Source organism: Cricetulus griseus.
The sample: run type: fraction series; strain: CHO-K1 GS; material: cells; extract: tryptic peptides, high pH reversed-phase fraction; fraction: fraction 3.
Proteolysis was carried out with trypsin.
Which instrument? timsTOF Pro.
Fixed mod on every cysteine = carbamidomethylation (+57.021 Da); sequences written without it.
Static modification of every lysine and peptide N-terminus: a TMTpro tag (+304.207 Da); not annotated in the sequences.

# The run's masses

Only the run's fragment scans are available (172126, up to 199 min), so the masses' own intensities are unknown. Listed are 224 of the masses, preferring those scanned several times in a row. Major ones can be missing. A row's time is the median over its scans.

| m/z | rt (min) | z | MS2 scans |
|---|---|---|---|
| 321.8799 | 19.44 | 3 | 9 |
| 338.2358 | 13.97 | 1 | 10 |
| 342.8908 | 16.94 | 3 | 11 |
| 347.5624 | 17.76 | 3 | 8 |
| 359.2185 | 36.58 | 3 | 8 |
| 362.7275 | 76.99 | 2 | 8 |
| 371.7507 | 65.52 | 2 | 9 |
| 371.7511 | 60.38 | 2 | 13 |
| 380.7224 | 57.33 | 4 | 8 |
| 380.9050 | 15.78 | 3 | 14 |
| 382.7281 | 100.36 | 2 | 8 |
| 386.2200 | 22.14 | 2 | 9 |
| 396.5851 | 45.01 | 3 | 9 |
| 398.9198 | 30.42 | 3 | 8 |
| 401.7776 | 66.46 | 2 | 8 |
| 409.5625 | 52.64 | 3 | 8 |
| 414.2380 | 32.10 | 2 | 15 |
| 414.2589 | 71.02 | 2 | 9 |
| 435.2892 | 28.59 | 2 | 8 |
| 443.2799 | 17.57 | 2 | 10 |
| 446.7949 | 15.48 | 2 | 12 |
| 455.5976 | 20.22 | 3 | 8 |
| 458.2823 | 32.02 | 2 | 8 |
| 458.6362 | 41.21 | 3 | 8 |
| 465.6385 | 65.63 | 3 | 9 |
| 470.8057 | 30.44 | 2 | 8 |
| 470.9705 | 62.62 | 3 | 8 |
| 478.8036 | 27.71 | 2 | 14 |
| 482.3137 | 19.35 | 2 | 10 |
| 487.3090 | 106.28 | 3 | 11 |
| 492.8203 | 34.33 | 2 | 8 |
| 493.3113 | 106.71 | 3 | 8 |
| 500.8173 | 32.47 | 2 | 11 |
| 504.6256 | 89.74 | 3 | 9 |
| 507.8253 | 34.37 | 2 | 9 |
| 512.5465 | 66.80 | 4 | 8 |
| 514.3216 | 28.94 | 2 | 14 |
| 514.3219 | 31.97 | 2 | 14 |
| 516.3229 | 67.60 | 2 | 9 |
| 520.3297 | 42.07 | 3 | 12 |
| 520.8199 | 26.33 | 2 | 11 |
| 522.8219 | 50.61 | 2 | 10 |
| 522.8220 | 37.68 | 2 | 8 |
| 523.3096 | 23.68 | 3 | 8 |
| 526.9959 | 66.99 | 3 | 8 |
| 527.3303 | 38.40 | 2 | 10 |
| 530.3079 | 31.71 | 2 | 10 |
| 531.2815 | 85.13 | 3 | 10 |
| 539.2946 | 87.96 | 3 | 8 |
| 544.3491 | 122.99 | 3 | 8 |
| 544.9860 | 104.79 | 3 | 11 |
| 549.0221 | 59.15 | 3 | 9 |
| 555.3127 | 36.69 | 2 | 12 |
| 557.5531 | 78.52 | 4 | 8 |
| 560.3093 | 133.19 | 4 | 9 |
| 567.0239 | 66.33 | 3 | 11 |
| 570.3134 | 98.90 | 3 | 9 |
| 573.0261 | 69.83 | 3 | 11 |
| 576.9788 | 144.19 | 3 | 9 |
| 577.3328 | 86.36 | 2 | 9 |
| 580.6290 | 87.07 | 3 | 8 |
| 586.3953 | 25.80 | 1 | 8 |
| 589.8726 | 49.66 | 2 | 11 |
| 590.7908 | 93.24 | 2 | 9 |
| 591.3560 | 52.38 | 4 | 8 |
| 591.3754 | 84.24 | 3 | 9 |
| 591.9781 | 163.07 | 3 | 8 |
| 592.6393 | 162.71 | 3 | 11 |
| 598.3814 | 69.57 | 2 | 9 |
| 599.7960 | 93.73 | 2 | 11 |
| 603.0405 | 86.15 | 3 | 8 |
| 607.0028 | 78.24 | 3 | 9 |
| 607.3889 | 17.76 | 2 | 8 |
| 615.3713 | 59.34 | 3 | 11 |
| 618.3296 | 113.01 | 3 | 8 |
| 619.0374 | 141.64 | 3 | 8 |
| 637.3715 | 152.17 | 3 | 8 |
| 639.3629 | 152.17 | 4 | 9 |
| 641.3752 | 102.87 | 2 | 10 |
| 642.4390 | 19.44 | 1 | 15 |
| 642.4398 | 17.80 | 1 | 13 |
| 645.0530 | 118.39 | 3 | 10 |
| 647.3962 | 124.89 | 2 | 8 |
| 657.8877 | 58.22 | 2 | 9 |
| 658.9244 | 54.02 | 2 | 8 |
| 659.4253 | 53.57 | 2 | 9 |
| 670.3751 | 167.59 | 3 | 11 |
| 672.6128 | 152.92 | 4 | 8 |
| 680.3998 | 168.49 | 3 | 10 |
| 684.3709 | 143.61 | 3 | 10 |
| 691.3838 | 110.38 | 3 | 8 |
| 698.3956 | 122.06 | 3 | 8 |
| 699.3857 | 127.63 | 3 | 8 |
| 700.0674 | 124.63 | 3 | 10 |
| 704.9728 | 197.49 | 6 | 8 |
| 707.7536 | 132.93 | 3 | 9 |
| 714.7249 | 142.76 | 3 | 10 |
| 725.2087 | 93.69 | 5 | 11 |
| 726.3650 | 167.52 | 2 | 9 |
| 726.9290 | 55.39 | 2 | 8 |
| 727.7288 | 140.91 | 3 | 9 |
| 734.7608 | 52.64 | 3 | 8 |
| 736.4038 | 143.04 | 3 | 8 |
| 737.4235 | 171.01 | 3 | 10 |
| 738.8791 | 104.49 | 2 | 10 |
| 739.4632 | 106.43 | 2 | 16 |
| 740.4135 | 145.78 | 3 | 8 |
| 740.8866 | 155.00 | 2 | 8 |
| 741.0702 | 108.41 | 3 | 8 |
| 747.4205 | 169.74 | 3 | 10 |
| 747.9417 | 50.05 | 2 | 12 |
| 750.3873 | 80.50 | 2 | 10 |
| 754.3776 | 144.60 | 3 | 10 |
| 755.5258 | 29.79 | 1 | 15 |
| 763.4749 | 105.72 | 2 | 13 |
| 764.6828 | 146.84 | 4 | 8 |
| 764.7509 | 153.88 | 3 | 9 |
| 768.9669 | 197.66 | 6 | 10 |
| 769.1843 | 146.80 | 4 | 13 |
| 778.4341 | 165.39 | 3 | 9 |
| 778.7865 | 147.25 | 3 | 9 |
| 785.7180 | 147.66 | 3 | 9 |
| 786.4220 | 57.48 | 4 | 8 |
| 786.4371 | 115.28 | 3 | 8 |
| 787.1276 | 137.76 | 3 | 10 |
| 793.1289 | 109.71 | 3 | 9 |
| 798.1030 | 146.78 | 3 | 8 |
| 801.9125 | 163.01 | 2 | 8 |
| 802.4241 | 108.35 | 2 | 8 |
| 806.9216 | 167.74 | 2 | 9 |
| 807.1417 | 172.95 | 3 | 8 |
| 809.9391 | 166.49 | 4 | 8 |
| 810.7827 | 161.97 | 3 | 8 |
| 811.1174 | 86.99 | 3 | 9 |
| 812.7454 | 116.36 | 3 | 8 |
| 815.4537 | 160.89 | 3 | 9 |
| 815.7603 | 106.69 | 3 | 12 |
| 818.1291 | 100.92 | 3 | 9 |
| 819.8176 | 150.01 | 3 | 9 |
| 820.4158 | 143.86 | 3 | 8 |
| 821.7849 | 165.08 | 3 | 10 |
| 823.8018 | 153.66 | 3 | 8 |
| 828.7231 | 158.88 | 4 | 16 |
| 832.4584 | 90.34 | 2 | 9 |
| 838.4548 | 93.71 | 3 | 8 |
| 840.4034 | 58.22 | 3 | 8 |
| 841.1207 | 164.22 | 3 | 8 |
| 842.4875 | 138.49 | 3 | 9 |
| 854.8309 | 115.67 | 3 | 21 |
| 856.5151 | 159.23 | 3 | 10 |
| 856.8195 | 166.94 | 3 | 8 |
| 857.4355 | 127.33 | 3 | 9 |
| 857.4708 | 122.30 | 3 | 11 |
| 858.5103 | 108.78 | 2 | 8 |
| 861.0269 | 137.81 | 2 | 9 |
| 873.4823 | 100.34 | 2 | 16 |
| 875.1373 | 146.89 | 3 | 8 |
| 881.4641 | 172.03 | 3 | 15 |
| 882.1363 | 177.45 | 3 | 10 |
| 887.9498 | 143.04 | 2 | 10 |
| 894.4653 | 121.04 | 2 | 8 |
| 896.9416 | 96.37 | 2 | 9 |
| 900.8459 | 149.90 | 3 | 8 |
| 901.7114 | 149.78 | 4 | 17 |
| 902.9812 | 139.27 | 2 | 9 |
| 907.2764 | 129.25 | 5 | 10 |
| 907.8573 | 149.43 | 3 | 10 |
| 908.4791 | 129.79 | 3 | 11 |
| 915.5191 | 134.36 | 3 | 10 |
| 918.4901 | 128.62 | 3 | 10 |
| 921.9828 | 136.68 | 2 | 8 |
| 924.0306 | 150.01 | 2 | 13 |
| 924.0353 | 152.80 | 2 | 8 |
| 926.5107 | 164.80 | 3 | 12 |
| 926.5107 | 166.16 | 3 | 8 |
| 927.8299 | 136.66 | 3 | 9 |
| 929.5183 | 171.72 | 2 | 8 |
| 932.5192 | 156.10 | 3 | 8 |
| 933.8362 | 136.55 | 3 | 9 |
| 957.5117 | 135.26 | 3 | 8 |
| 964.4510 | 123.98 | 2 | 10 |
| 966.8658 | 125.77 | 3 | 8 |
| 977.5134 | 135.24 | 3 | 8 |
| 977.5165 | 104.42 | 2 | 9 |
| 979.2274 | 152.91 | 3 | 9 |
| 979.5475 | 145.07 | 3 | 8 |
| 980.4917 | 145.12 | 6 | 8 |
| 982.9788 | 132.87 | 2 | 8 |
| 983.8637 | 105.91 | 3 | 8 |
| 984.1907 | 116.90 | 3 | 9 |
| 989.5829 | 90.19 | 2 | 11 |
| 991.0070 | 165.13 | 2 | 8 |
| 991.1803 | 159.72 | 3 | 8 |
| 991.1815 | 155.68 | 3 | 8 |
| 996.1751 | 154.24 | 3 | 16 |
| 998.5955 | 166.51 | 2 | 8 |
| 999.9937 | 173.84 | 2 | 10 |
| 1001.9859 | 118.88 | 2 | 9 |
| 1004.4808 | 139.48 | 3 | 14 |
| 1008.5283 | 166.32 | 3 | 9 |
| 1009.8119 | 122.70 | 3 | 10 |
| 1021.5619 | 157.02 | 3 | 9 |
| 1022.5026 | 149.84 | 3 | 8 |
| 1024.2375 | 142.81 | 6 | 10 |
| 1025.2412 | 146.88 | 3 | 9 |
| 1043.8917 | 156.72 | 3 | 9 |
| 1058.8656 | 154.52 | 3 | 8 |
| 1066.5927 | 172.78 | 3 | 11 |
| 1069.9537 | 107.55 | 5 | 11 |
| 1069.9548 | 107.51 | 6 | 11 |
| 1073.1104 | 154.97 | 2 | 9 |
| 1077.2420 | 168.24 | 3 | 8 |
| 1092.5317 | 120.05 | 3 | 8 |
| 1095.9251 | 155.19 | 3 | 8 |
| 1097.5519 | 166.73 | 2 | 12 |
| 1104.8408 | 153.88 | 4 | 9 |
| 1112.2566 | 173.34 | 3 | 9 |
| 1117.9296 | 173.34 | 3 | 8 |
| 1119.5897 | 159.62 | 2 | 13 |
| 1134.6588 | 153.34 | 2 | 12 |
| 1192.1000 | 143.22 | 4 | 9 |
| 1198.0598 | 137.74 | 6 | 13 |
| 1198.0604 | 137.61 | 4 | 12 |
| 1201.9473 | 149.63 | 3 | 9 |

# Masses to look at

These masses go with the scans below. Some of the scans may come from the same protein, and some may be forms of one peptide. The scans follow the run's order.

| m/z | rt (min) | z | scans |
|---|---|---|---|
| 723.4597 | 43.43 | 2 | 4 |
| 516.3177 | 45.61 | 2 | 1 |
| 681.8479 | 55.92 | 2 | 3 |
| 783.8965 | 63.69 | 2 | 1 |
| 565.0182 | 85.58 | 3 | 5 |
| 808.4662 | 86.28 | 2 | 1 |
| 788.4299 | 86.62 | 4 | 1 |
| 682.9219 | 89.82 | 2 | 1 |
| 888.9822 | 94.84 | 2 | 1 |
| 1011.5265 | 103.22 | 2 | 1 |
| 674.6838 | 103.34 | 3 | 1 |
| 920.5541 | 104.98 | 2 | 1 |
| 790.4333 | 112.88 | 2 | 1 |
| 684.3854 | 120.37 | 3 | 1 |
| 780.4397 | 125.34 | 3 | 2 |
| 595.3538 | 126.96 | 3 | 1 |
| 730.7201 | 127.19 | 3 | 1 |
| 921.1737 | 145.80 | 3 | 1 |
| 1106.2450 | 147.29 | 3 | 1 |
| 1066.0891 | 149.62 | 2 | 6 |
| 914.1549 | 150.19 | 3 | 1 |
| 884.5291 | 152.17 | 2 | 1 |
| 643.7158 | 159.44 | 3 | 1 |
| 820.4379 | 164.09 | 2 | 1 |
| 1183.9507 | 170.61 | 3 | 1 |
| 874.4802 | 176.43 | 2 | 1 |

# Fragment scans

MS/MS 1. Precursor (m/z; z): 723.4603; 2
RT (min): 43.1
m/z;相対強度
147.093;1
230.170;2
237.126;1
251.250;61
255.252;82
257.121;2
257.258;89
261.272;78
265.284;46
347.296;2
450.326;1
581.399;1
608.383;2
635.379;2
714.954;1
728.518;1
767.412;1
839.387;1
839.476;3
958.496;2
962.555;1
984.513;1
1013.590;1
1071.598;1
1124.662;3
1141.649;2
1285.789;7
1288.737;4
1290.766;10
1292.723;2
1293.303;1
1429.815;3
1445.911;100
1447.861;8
Labelled peaks: no ion series assigned
Suggested sequence: unidentified

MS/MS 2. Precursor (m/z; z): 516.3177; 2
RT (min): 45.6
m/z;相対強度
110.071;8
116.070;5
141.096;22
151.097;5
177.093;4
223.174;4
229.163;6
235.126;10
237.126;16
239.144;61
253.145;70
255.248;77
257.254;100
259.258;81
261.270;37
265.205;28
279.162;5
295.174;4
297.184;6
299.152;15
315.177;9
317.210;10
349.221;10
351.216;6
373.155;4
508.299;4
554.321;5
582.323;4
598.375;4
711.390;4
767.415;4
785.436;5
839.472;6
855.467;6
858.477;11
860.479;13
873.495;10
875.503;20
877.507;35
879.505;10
Labelled peaks: no ion series assigned
Suggested sequence: no peptide assigned

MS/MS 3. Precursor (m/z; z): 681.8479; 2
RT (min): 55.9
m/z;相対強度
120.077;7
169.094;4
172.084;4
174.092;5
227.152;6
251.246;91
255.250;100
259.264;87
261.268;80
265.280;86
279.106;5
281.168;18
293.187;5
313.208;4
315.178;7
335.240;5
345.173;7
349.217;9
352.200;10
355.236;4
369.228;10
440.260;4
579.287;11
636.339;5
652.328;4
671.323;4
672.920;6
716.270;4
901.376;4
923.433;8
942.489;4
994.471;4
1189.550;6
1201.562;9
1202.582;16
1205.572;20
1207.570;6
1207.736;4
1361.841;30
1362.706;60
Labelled peaks: 352.200 = y3-NH3; 369.228 = y3; 440.260 = y4; 579.287 = b2; 671.323 = y6; 923.433 = b5; 994.471 = b6
Suggested sequence: CNLACAPPR
Probability correct: 90%

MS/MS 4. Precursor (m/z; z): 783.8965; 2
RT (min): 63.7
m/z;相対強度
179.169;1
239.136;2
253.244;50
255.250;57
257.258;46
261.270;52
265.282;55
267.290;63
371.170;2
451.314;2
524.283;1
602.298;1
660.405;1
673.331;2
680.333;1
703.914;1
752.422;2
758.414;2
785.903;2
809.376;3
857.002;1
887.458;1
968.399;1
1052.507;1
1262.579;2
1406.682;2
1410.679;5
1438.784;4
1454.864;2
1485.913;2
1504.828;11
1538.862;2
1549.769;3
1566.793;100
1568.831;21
Labelled peaks: 451.314 = y1; 524.283 = a2; 680.333 = b3; 758.414 = y3; 809.376 = b4; 887.458 = y4; 1566.793 = parent
Suggested sequence: CSQECFK
Probability correct: 35%

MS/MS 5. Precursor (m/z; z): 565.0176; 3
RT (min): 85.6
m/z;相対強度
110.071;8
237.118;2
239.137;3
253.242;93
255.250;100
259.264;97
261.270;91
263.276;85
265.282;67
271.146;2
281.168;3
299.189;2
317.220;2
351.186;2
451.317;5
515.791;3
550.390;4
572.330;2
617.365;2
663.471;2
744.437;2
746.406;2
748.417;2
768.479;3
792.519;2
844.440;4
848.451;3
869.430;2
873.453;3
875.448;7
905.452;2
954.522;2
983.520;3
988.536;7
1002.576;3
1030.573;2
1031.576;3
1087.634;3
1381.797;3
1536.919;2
Labelled peaks: 451.317 = y1; 550.390 = y2; 663.471 = y3; 792.519 = y4; 1030.573 = b6; 1031.576 = b6 isotope
Suggested sequence: WLSLPEIVK
Probability correct: 25%

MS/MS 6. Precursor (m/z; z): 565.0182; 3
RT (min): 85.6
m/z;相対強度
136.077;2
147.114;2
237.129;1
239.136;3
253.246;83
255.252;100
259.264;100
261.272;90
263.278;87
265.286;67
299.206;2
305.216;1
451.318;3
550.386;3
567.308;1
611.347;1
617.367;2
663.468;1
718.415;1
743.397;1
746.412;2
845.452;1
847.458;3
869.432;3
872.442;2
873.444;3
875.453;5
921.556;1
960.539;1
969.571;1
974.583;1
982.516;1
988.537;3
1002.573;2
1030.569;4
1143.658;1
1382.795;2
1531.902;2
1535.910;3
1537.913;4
Labelled peaks: no ion series assigned
Suggested sequence: unidentified

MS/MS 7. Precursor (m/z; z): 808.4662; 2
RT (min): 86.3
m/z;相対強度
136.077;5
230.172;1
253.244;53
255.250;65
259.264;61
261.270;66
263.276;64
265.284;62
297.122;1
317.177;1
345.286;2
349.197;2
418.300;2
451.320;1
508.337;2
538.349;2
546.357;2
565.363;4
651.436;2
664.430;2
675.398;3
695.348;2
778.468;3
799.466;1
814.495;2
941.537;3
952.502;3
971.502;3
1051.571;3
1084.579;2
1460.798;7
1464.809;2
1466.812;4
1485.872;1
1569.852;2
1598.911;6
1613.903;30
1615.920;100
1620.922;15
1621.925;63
Labelled peaks: 136.077 = immonium Y; 418.300 = b1; 451.320 = y1; 508.337 = y2; 546.357 = b2; 565.363 = y3; 664.430 = y4; 675.398 = b3; 778.468 = y5; 799.466 = parent-H2O++; 941.537 = y6; 952.502 = b5; 1051.571 = b6; 1615.920 = parent
Suggested sequence: LQEYNVGGK
Probability correct: 90%

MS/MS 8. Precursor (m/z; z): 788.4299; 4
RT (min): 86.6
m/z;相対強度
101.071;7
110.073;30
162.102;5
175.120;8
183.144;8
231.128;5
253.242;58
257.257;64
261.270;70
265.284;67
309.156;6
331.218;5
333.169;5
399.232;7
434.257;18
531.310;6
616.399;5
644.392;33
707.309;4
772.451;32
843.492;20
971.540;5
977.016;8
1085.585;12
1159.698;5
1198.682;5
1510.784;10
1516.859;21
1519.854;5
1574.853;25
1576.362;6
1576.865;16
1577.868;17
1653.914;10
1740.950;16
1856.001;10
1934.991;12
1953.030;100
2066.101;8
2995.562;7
Labelled peaks: 101.071 = immonium Q; 110.073 = immonium H; 175.120 = y1; 434.257 = b1; 531.310 = b2; 616.399 = a3; 644.392 = b3; 772.451 = b4; 843.492 = b5; 971.540 = b6; 977.016 = y15++; 1085.585 = b7; 1159.698 = y7; 1198.682 = b8; 1516.859 = y11; 1653.914 = y12; 1740.950 = y13; 1856.001 = y14; 1934.991 = y15-H2O; 1953.030 = y15; 2066.101 = y16
Suggested sequence: EPLQAQNIPDSHGNVSPQMKPVR
Probability correct: 99%

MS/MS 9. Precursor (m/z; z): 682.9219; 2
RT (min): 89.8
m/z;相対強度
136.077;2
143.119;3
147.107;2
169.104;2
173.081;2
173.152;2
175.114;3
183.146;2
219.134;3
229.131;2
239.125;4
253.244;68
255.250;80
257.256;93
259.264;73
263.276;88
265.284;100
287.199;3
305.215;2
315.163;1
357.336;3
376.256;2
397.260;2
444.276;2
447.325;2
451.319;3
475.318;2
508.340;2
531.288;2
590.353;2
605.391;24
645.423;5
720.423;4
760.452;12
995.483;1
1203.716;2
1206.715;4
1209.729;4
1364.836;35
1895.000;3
Labelled peaks: 305.215 = whole tag; 447.325 = a2; 451.319 = y1; 475.318 = b2; 508.340 = y2; 605.391 = y3; 645.423 = b4; 720.423 = y4; 760.452 = b5; 1364.836 = parent
Suggested sequence: GLGLDPGK
Probability correct: 90%

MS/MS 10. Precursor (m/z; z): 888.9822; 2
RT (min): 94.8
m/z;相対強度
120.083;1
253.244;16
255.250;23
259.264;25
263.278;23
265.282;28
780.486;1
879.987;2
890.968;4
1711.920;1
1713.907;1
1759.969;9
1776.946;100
Labelled peaks: 120.083 = immonium F; 780.486 = y4; 879.987 = parent-H2O++; 1776.946 = parent
Suggested sequence: GVFCNDESIK
Probability correct: 60%

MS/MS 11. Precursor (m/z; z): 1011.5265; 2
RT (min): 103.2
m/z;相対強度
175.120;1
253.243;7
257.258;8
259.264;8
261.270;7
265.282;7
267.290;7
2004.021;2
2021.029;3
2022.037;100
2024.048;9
Labelled peaks: 175.120 = y1; 2022.037 = parent
Suggested sequence: TAGPQSQVLCGVVMDR
Probability correct: 60%

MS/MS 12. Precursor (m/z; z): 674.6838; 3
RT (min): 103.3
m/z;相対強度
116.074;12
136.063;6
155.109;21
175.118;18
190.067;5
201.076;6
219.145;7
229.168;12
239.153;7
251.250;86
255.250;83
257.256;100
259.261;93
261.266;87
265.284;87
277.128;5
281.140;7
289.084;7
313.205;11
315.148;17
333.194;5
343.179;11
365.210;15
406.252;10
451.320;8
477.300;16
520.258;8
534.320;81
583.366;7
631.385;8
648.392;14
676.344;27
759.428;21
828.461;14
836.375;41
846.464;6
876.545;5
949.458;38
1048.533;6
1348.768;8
Labelled peaks: 175.118 = y1; 477.300 = b2; 520.258 = y4; 534.320 = b3; 676.344 = y6; 759.428 = b5; 828.461 = b6-H2O; 836.375 = y7; 846.464 = b6; 949.458 = y8; 1048.533 = y9
Suggested sequence: TAGPQSQVLCGVVMDR
Probability correct: 99%

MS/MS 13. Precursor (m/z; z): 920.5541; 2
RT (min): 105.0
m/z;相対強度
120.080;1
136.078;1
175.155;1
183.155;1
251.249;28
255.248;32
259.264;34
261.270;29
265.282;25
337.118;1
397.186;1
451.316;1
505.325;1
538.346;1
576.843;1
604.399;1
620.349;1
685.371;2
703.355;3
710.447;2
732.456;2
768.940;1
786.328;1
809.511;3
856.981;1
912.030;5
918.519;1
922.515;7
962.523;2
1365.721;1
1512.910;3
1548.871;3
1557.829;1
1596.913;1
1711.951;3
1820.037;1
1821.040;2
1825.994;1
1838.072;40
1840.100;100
Labelled peaks: 451.316 = y1; 505.325 = b2; 538.346 = y2; 604.399 = b3; 710.447 = y4; 732.456 = b4; 809.511 = y5; 912.030 = parent-NH3++; 918.519 = b6; 1840.100 = parent
Suggested sequence: SLVQGELVTASK
Probability correct: 90%

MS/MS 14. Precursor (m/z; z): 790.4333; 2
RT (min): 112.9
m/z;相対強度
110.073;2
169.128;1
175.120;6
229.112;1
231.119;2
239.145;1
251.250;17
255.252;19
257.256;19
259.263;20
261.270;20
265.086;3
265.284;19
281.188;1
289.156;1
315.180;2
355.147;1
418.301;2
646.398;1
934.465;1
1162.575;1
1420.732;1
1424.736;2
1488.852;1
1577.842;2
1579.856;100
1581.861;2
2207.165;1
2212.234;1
Labelled peaks: 175.120 = y1; 418.301 = b1; 934.465 = y7; 1162.575 = y9
Suggested sequence: LVENCVCLLR
Probability correct: 90%

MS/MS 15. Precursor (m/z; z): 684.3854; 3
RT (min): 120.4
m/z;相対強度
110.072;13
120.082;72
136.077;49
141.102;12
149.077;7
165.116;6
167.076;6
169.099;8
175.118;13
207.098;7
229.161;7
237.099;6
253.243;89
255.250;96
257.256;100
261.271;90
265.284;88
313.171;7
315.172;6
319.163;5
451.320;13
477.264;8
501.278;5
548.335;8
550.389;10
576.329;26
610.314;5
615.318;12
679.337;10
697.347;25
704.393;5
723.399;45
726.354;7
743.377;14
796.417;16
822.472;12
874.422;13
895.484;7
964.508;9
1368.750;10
Labelled peaks: 136.077 = immonium Y; 451.320 = y1; 550.389 = y2; 610.314 = b3; 679.337 = b4-H2O; 697.347 = b4; 796.417 = b5; 895.484 = b6; 964.508 = b7-H2O
Suggested sequence: MSSSVVSYQDLVK
Probability correct: 99%

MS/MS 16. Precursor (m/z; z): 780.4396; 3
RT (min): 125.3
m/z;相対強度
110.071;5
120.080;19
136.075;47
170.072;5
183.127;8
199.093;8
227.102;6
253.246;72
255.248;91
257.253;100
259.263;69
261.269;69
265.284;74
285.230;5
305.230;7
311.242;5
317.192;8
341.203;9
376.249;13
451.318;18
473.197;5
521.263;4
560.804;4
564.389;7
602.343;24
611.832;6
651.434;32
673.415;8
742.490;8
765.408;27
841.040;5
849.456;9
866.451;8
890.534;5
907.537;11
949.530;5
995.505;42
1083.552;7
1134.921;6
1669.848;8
Labelled peaks: 136.075 = immonium Y; 376.249 = b1; 451.318 = y1; 602.343 = b3; 651.434 = y3; 765.408 = b4; 866.451 = b5; 890.534 = y5-NH3; 907.537 = y5; 995.505 = b6
Suggested sequence: APEYTEPLGGLQQSLK
Probability correct: 99%

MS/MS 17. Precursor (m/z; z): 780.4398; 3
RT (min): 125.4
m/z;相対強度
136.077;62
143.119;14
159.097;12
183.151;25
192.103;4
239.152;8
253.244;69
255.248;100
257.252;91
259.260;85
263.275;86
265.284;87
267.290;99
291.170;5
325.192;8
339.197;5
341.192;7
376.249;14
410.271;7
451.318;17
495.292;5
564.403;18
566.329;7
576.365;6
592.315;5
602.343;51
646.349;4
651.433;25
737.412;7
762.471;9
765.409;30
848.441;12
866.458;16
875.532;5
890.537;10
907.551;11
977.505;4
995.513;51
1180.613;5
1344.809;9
The same precursor as scan 16 and at about the same time. Shared peaks include that scan's b1, b3, b4, b5, y1, y3 and y5.
Labelled peaks: 136.077 = immonium Y; 376.249 = b1; 451.318 = y1; 564.403 = y2; 566.329 = int. PLGGLQ; 602.343 = b3; 651.433 = y3; 737.412 = a4; 762.471 = y4-NH3; 765.409 = b4; 848.441 = b5-H2O; 866.458 = b5; 907.551 = y5; 1344.809 = y10
Suggested sequence: APEYTEPLGGLQQSLK
Probability correct: 99%

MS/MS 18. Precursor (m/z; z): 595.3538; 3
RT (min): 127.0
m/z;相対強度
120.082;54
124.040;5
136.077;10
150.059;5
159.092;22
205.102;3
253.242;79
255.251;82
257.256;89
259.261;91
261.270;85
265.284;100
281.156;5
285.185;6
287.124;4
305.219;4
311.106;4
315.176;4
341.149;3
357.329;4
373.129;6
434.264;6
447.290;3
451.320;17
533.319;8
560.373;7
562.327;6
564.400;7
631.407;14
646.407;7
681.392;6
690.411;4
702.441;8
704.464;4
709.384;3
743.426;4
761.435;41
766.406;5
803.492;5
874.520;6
Labelled peaks: 451.320 = y1; 533.319 = b2; 564.400 = y2; 646.407 = b3; 704.464 = y4-CH4SO; 743.426 = b4-H2O; 761.435 = b4; 874.520 = b5
Suggested sequence: EVLDIAAGM(+15.99)IK
Probability correct: 90%

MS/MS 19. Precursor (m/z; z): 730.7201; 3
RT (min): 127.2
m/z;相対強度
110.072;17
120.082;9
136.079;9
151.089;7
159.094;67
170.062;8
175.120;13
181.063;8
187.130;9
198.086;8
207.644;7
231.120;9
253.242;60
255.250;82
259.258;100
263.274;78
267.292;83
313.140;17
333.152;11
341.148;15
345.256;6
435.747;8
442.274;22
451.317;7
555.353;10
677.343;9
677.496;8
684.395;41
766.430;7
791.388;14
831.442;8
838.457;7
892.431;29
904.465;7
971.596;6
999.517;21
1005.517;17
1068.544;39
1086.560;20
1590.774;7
Labelled peaks: 110.072 = immonium H; 159.094 = immonium W; 175.120 = y1; 435.747 = b4++; 442.274 = b1; 555.353 = b2; 677.343 = y6; 684.395 = b3; 791.388 = y7; 892.431 = y8; 999.517 = b5; 1005.517 = y9; 1068.544 = b6-H2O; 1086.560 = b6
Suggested sequence: HIEWESVLTNTAGCLR
Probability correct: 90%

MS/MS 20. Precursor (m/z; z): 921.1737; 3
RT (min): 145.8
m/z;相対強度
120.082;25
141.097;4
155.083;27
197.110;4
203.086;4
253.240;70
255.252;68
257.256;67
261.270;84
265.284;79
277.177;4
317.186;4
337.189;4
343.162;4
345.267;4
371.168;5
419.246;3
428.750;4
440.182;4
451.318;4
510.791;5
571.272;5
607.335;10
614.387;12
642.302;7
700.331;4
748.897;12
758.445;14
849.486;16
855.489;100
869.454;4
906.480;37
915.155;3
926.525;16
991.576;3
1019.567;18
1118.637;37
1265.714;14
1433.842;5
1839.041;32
Labelled peaks: 120.082 = immonium F; 419.246 = y5-H2O++; 451.318 = y1; 571.272 = int. PGESSL; 607.335 = b3; 614.387 = y2; 748.897 = y12++; 855.489 = y5; 906.480 = b6; 915.155 = parent-H2O+++; 926.525 = y6; 991.576 = a7; 1019.567 = b7; 1118.637 = b8; 1265.714 = b9
Suggested sequence: TSNLEGLVFPGESSLAPGSYK
Probability correct: 99%

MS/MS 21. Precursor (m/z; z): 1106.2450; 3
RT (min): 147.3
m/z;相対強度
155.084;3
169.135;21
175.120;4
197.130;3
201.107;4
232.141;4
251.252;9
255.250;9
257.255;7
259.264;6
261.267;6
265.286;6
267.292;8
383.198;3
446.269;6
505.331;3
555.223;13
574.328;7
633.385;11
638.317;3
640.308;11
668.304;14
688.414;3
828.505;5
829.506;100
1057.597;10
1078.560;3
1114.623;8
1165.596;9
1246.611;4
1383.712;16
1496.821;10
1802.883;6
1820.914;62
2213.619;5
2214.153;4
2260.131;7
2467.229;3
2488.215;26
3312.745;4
Labelled peaks: 169.135 = int. PV-CO; 175.120 = y1; 197.130 = int. PV; 232.141 = y2; 446.269 = y4; 505.331 = b2; 555.223 = int. PMGPDG; 574.328 = y5; 633.385 = b3; 829.506 = b5; 1057.597 = b7; 1078.560 = y9; 1114.623 = b8; 1165.596 = y10; 1383.712 = b11; 1496.821 = b12; 1802.883 = y17-H2O; 1820.914 = y17; 2260.131 = y22; 2467.229 = b22; 2488.215 = y24
Suggested sequence: TVQPVPMGPDGLPVDASSVSNNYIQTLGR
Probability correct: 99%

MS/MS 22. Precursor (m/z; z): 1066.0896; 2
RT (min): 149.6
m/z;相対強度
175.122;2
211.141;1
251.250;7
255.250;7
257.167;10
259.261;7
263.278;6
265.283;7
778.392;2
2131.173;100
Labelled peaks: 175.122 = y1; 778.392 = b5; 2131.173 = parent
Suggested sequence: EDAGTPLVTPSLLQMVR
Probability correct: 60%

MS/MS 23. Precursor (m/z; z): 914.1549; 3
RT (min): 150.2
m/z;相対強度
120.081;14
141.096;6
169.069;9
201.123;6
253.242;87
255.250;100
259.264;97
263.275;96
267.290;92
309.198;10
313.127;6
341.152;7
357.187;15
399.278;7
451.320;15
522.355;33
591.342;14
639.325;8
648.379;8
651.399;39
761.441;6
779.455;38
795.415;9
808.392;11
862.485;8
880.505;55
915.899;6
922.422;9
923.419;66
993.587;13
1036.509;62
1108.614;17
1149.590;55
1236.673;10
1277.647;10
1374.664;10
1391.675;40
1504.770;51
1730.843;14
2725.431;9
Labelled peaks: 451.320 = y1; 522.355 = y2; 591.342 = b3; 651.399 = y3; 761.441 = y4-H2O; 779.455 = y4; 808.392 = b5; 880.505 = y5; 923.419 = b6; 993.587 = y6; 1036.509 = b7; 1108.614 = y7; 1149.590 = b8; 1236.673 = y8; 1277.647 = b9; 1374.664 = b10-NH3; 1504.770 = b11; 1730.843 = b13-NH3
Suggested sequence: SAQGCDLLQNLQDITQEAK
Probability correct: 99%

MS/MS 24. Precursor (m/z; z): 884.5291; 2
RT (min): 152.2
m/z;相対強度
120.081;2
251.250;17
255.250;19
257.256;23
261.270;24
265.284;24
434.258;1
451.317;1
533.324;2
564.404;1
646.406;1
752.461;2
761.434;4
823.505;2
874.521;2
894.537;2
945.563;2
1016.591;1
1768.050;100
Relative to scan 18, this peptide measures about 16.00 Da lighter. Recurring here: that scan's b2, b3, b4, b5, y1 and y2.
Labelled peaks: 434.258 = b1; 451.317 = y1; 533.324 = b2; 564.404 = y2; 646.406 = b3; 752.461 = y4; 761.434 = b4; 823.505 = y5; 874.521 = b5; 894.537 = y6; 945.563 = b6; 1016.591 = b7; 1768.050 = parent
Suggested sequence: EVLDIAAGMIK
Probability correct: 90%

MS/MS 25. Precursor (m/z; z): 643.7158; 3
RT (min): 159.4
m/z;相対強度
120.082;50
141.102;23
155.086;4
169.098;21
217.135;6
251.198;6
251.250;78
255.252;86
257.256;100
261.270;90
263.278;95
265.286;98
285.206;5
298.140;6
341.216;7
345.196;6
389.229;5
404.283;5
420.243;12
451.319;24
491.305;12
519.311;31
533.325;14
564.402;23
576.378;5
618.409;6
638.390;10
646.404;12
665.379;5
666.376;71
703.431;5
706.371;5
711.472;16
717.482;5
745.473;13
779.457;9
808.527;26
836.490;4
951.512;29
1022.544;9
Labelled peaks: 120.082 = immonium F; 420.243 = b1; 451.319 = y1; 519.311 = b2; 564.402 = y2; 638.390 = a3; 666.376 = b3; 711.472 = y3; 779.457 = b4; 808.527 = y4; 836.490 = b5; 951.512 = b6; 1022.544 = b7
Suggested sequence: DVFLGDAVPFIK
Probability correct: 99%

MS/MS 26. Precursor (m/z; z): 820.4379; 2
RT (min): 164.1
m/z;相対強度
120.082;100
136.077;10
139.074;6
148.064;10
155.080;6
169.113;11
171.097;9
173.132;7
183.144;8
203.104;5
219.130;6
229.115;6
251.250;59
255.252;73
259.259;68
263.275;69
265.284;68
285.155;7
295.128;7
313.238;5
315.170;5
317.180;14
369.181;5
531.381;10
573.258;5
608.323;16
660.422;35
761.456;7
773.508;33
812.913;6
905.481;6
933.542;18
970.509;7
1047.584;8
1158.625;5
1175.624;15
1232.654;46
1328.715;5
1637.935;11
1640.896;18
Labelled peaks: 120.082 = immonium F; 295.128 = y2; 531.381 = b2; 660.422 = b3; 773.508 = b4; 933.542 = b5; 1047.584 = b6; 1158.625 = b7-NH3; 1175.624 = b7; 1232.654 = b8; 1328.715 = b9-NH3
Suggested sequence: LLELCNQGLFE
Probability correct: 99%

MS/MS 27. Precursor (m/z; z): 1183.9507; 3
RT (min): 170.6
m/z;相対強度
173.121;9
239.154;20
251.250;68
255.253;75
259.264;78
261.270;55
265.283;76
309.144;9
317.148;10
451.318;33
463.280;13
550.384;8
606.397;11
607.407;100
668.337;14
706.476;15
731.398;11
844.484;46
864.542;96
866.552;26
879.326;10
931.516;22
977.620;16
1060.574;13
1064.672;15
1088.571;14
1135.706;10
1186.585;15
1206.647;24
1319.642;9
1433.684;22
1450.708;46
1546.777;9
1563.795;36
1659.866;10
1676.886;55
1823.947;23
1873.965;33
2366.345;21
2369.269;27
Labelled peaks: 451.318 = y1; 463.280 = b2; 550.384 = y2; 607.407 = y3; 706.476 = y4; 731.398 = b5; 844.484 = b6; 864.542 = y6; 931.516 = b7; 977.620 = y7; 1064.672 = y8; 1135.706 = y9; 1206.647 = b9; 1433.684 = b11-NH3; 1450.708 = b11; 1546.777 = b12-NH3; 1563.795 = b12; 1659.866 = b13-NH3; 1676.886 = b13; 1823.947 = b14; 1873.965 = y16
Suggested sequence: ASPGNLSQFEDILFGSNDMSASIGTVGVK
Probability correct: 98%

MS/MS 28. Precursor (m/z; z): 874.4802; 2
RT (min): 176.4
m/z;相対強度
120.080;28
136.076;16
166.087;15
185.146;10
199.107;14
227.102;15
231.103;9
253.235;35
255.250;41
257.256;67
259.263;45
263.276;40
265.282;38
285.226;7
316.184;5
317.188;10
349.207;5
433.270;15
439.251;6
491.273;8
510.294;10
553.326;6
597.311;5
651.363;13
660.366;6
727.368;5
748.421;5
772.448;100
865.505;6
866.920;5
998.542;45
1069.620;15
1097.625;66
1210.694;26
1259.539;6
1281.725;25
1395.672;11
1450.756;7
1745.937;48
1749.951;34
Labelled peaks: 120.080 = immonium F; 166.087 = y1; 433.270 = b1; 439.251 = int. LPEV; 772.448 = b4; 998.542 = b6; 1069.620 = a7; 1097.625 = b7; 1210.694 = b8; 1281.725 = b9
Suggested sequence: QPELPEVIAMLGF
Probability correct: 99%

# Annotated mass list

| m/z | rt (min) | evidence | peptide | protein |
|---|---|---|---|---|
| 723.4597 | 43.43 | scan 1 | unlabelled | - |
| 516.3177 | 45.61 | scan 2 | unlabelled | - |
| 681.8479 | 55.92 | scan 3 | CNLACAPPR | Bag6 |
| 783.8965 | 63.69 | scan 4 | CSQECFK (only a guess) | Metap1, if the peptide is right |
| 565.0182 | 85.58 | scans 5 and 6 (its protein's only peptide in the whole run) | WLSLPEIVK (only a guess) | Adck2, if the peptide is right (rests on one peptide) |
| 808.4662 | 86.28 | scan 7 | LQEYNVGGK | Bag6 |
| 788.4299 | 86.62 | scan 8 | EPLQAQNIPDSHGNVSPQMKPVR | Lxn |
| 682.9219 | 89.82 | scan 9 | GLGLDPGK | Msh2 |
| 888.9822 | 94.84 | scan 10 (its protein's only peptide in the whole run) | GVFCNDESIK (uncertain) | Phospholipid phosphatase 1 (A0A061IDN4), if the peptide is right (rests on one peptide) |
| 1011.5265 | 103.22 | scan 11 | TAGPQSQVLCGVVMDR (uncertain) | Add1, if the peptide is right |
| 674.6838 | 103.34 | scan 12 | TAGPQSQVLCGVVMDR | Add1 |
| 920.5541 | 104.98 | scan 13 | SLVQGELVTASK | Add1 |
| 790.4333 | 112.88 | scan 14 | LVENCVCLLR | Ctnnd1 |
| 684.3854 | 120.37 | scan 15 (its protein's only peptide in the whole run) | MSSSVVSYQDLVK | Zwilch (rests on one peptide) |
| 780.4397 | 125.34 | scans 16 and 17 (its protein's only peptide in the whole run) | APEYTEPLGGLQQSLK | Brms1 (rests on one peptide) |
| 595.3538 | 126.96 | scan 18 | EVLDIAAGM(+15.99)IK | Metap1 |
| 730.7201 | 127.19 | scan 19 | HIEWESVLTNTAGCLR | Ctnnd1 |
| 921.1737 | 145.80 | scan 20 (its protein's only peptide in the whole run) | TSNLEGLVFPGESSLAPGSYK | Unk (rests on one peptide) |
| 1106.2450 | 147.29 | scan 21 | TVQPVPMGPDGLPVDASSVSNNYIQTLGR | Ctnnd1 |
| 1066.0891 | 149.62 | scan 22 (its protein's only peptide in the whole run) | EDAGTPLVTPSLLQMVR (uncertain) | Uncharacterized protein KIAA1522 homolog isoform X2 (A0A9J7FCF9), if the peptide is right (rests on one peptide) |
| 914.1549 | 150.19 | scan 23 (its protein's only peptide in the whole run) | SAQGCDLLQNLQDITQEAK | Noct (rests on one peptide) |
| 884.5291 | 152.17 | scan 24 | EVLDIAAGMIK | Metap1 |
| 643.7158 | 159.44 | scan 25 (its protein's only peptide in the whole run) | DVFLGDAVPFIK | Pdzd8 (rests on one peptide) |
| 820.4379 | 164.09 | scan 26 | LLELCNQGLFE | Bag6 |
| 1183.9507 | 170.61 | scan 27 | ASPGNLSQFEDILFGSNDMSASIGTVGVK | Msh2 |
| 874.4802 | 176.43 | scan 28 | QPELPEVIAMLGF | Ctnnd1 |

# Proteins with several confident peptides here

- Scans 3, 7 and 26: 3 peptides of Large proline-rich protein BAG6 (Bag6, A0A9J7J2H4). These scans cover residues 72-80, 339-347 and 928-938 of its 1195 residues.
- Scans 9 and 27: 2 peptides of DNA mismatch repair protein (Msh2, A0A8C2QPM9). These scans cover residues 123-151 and 502-509 of its 934 residues.
- Scans 12 and 13: 2 peptides of Alpha-adducin (Add1, A0A9J7EZK8). These scans cover residues 547-574 of its 766 residues. Scan 11 may belong here too.
- Scans 14, 19, 21 and 28: 4 peptides of Catenin delta-1 isoform X9 (Ctnnd1, A0A9J7JUF5). These scans cover residues 152-180, 365-377, 520-535 and 575-584 of its 998 residues.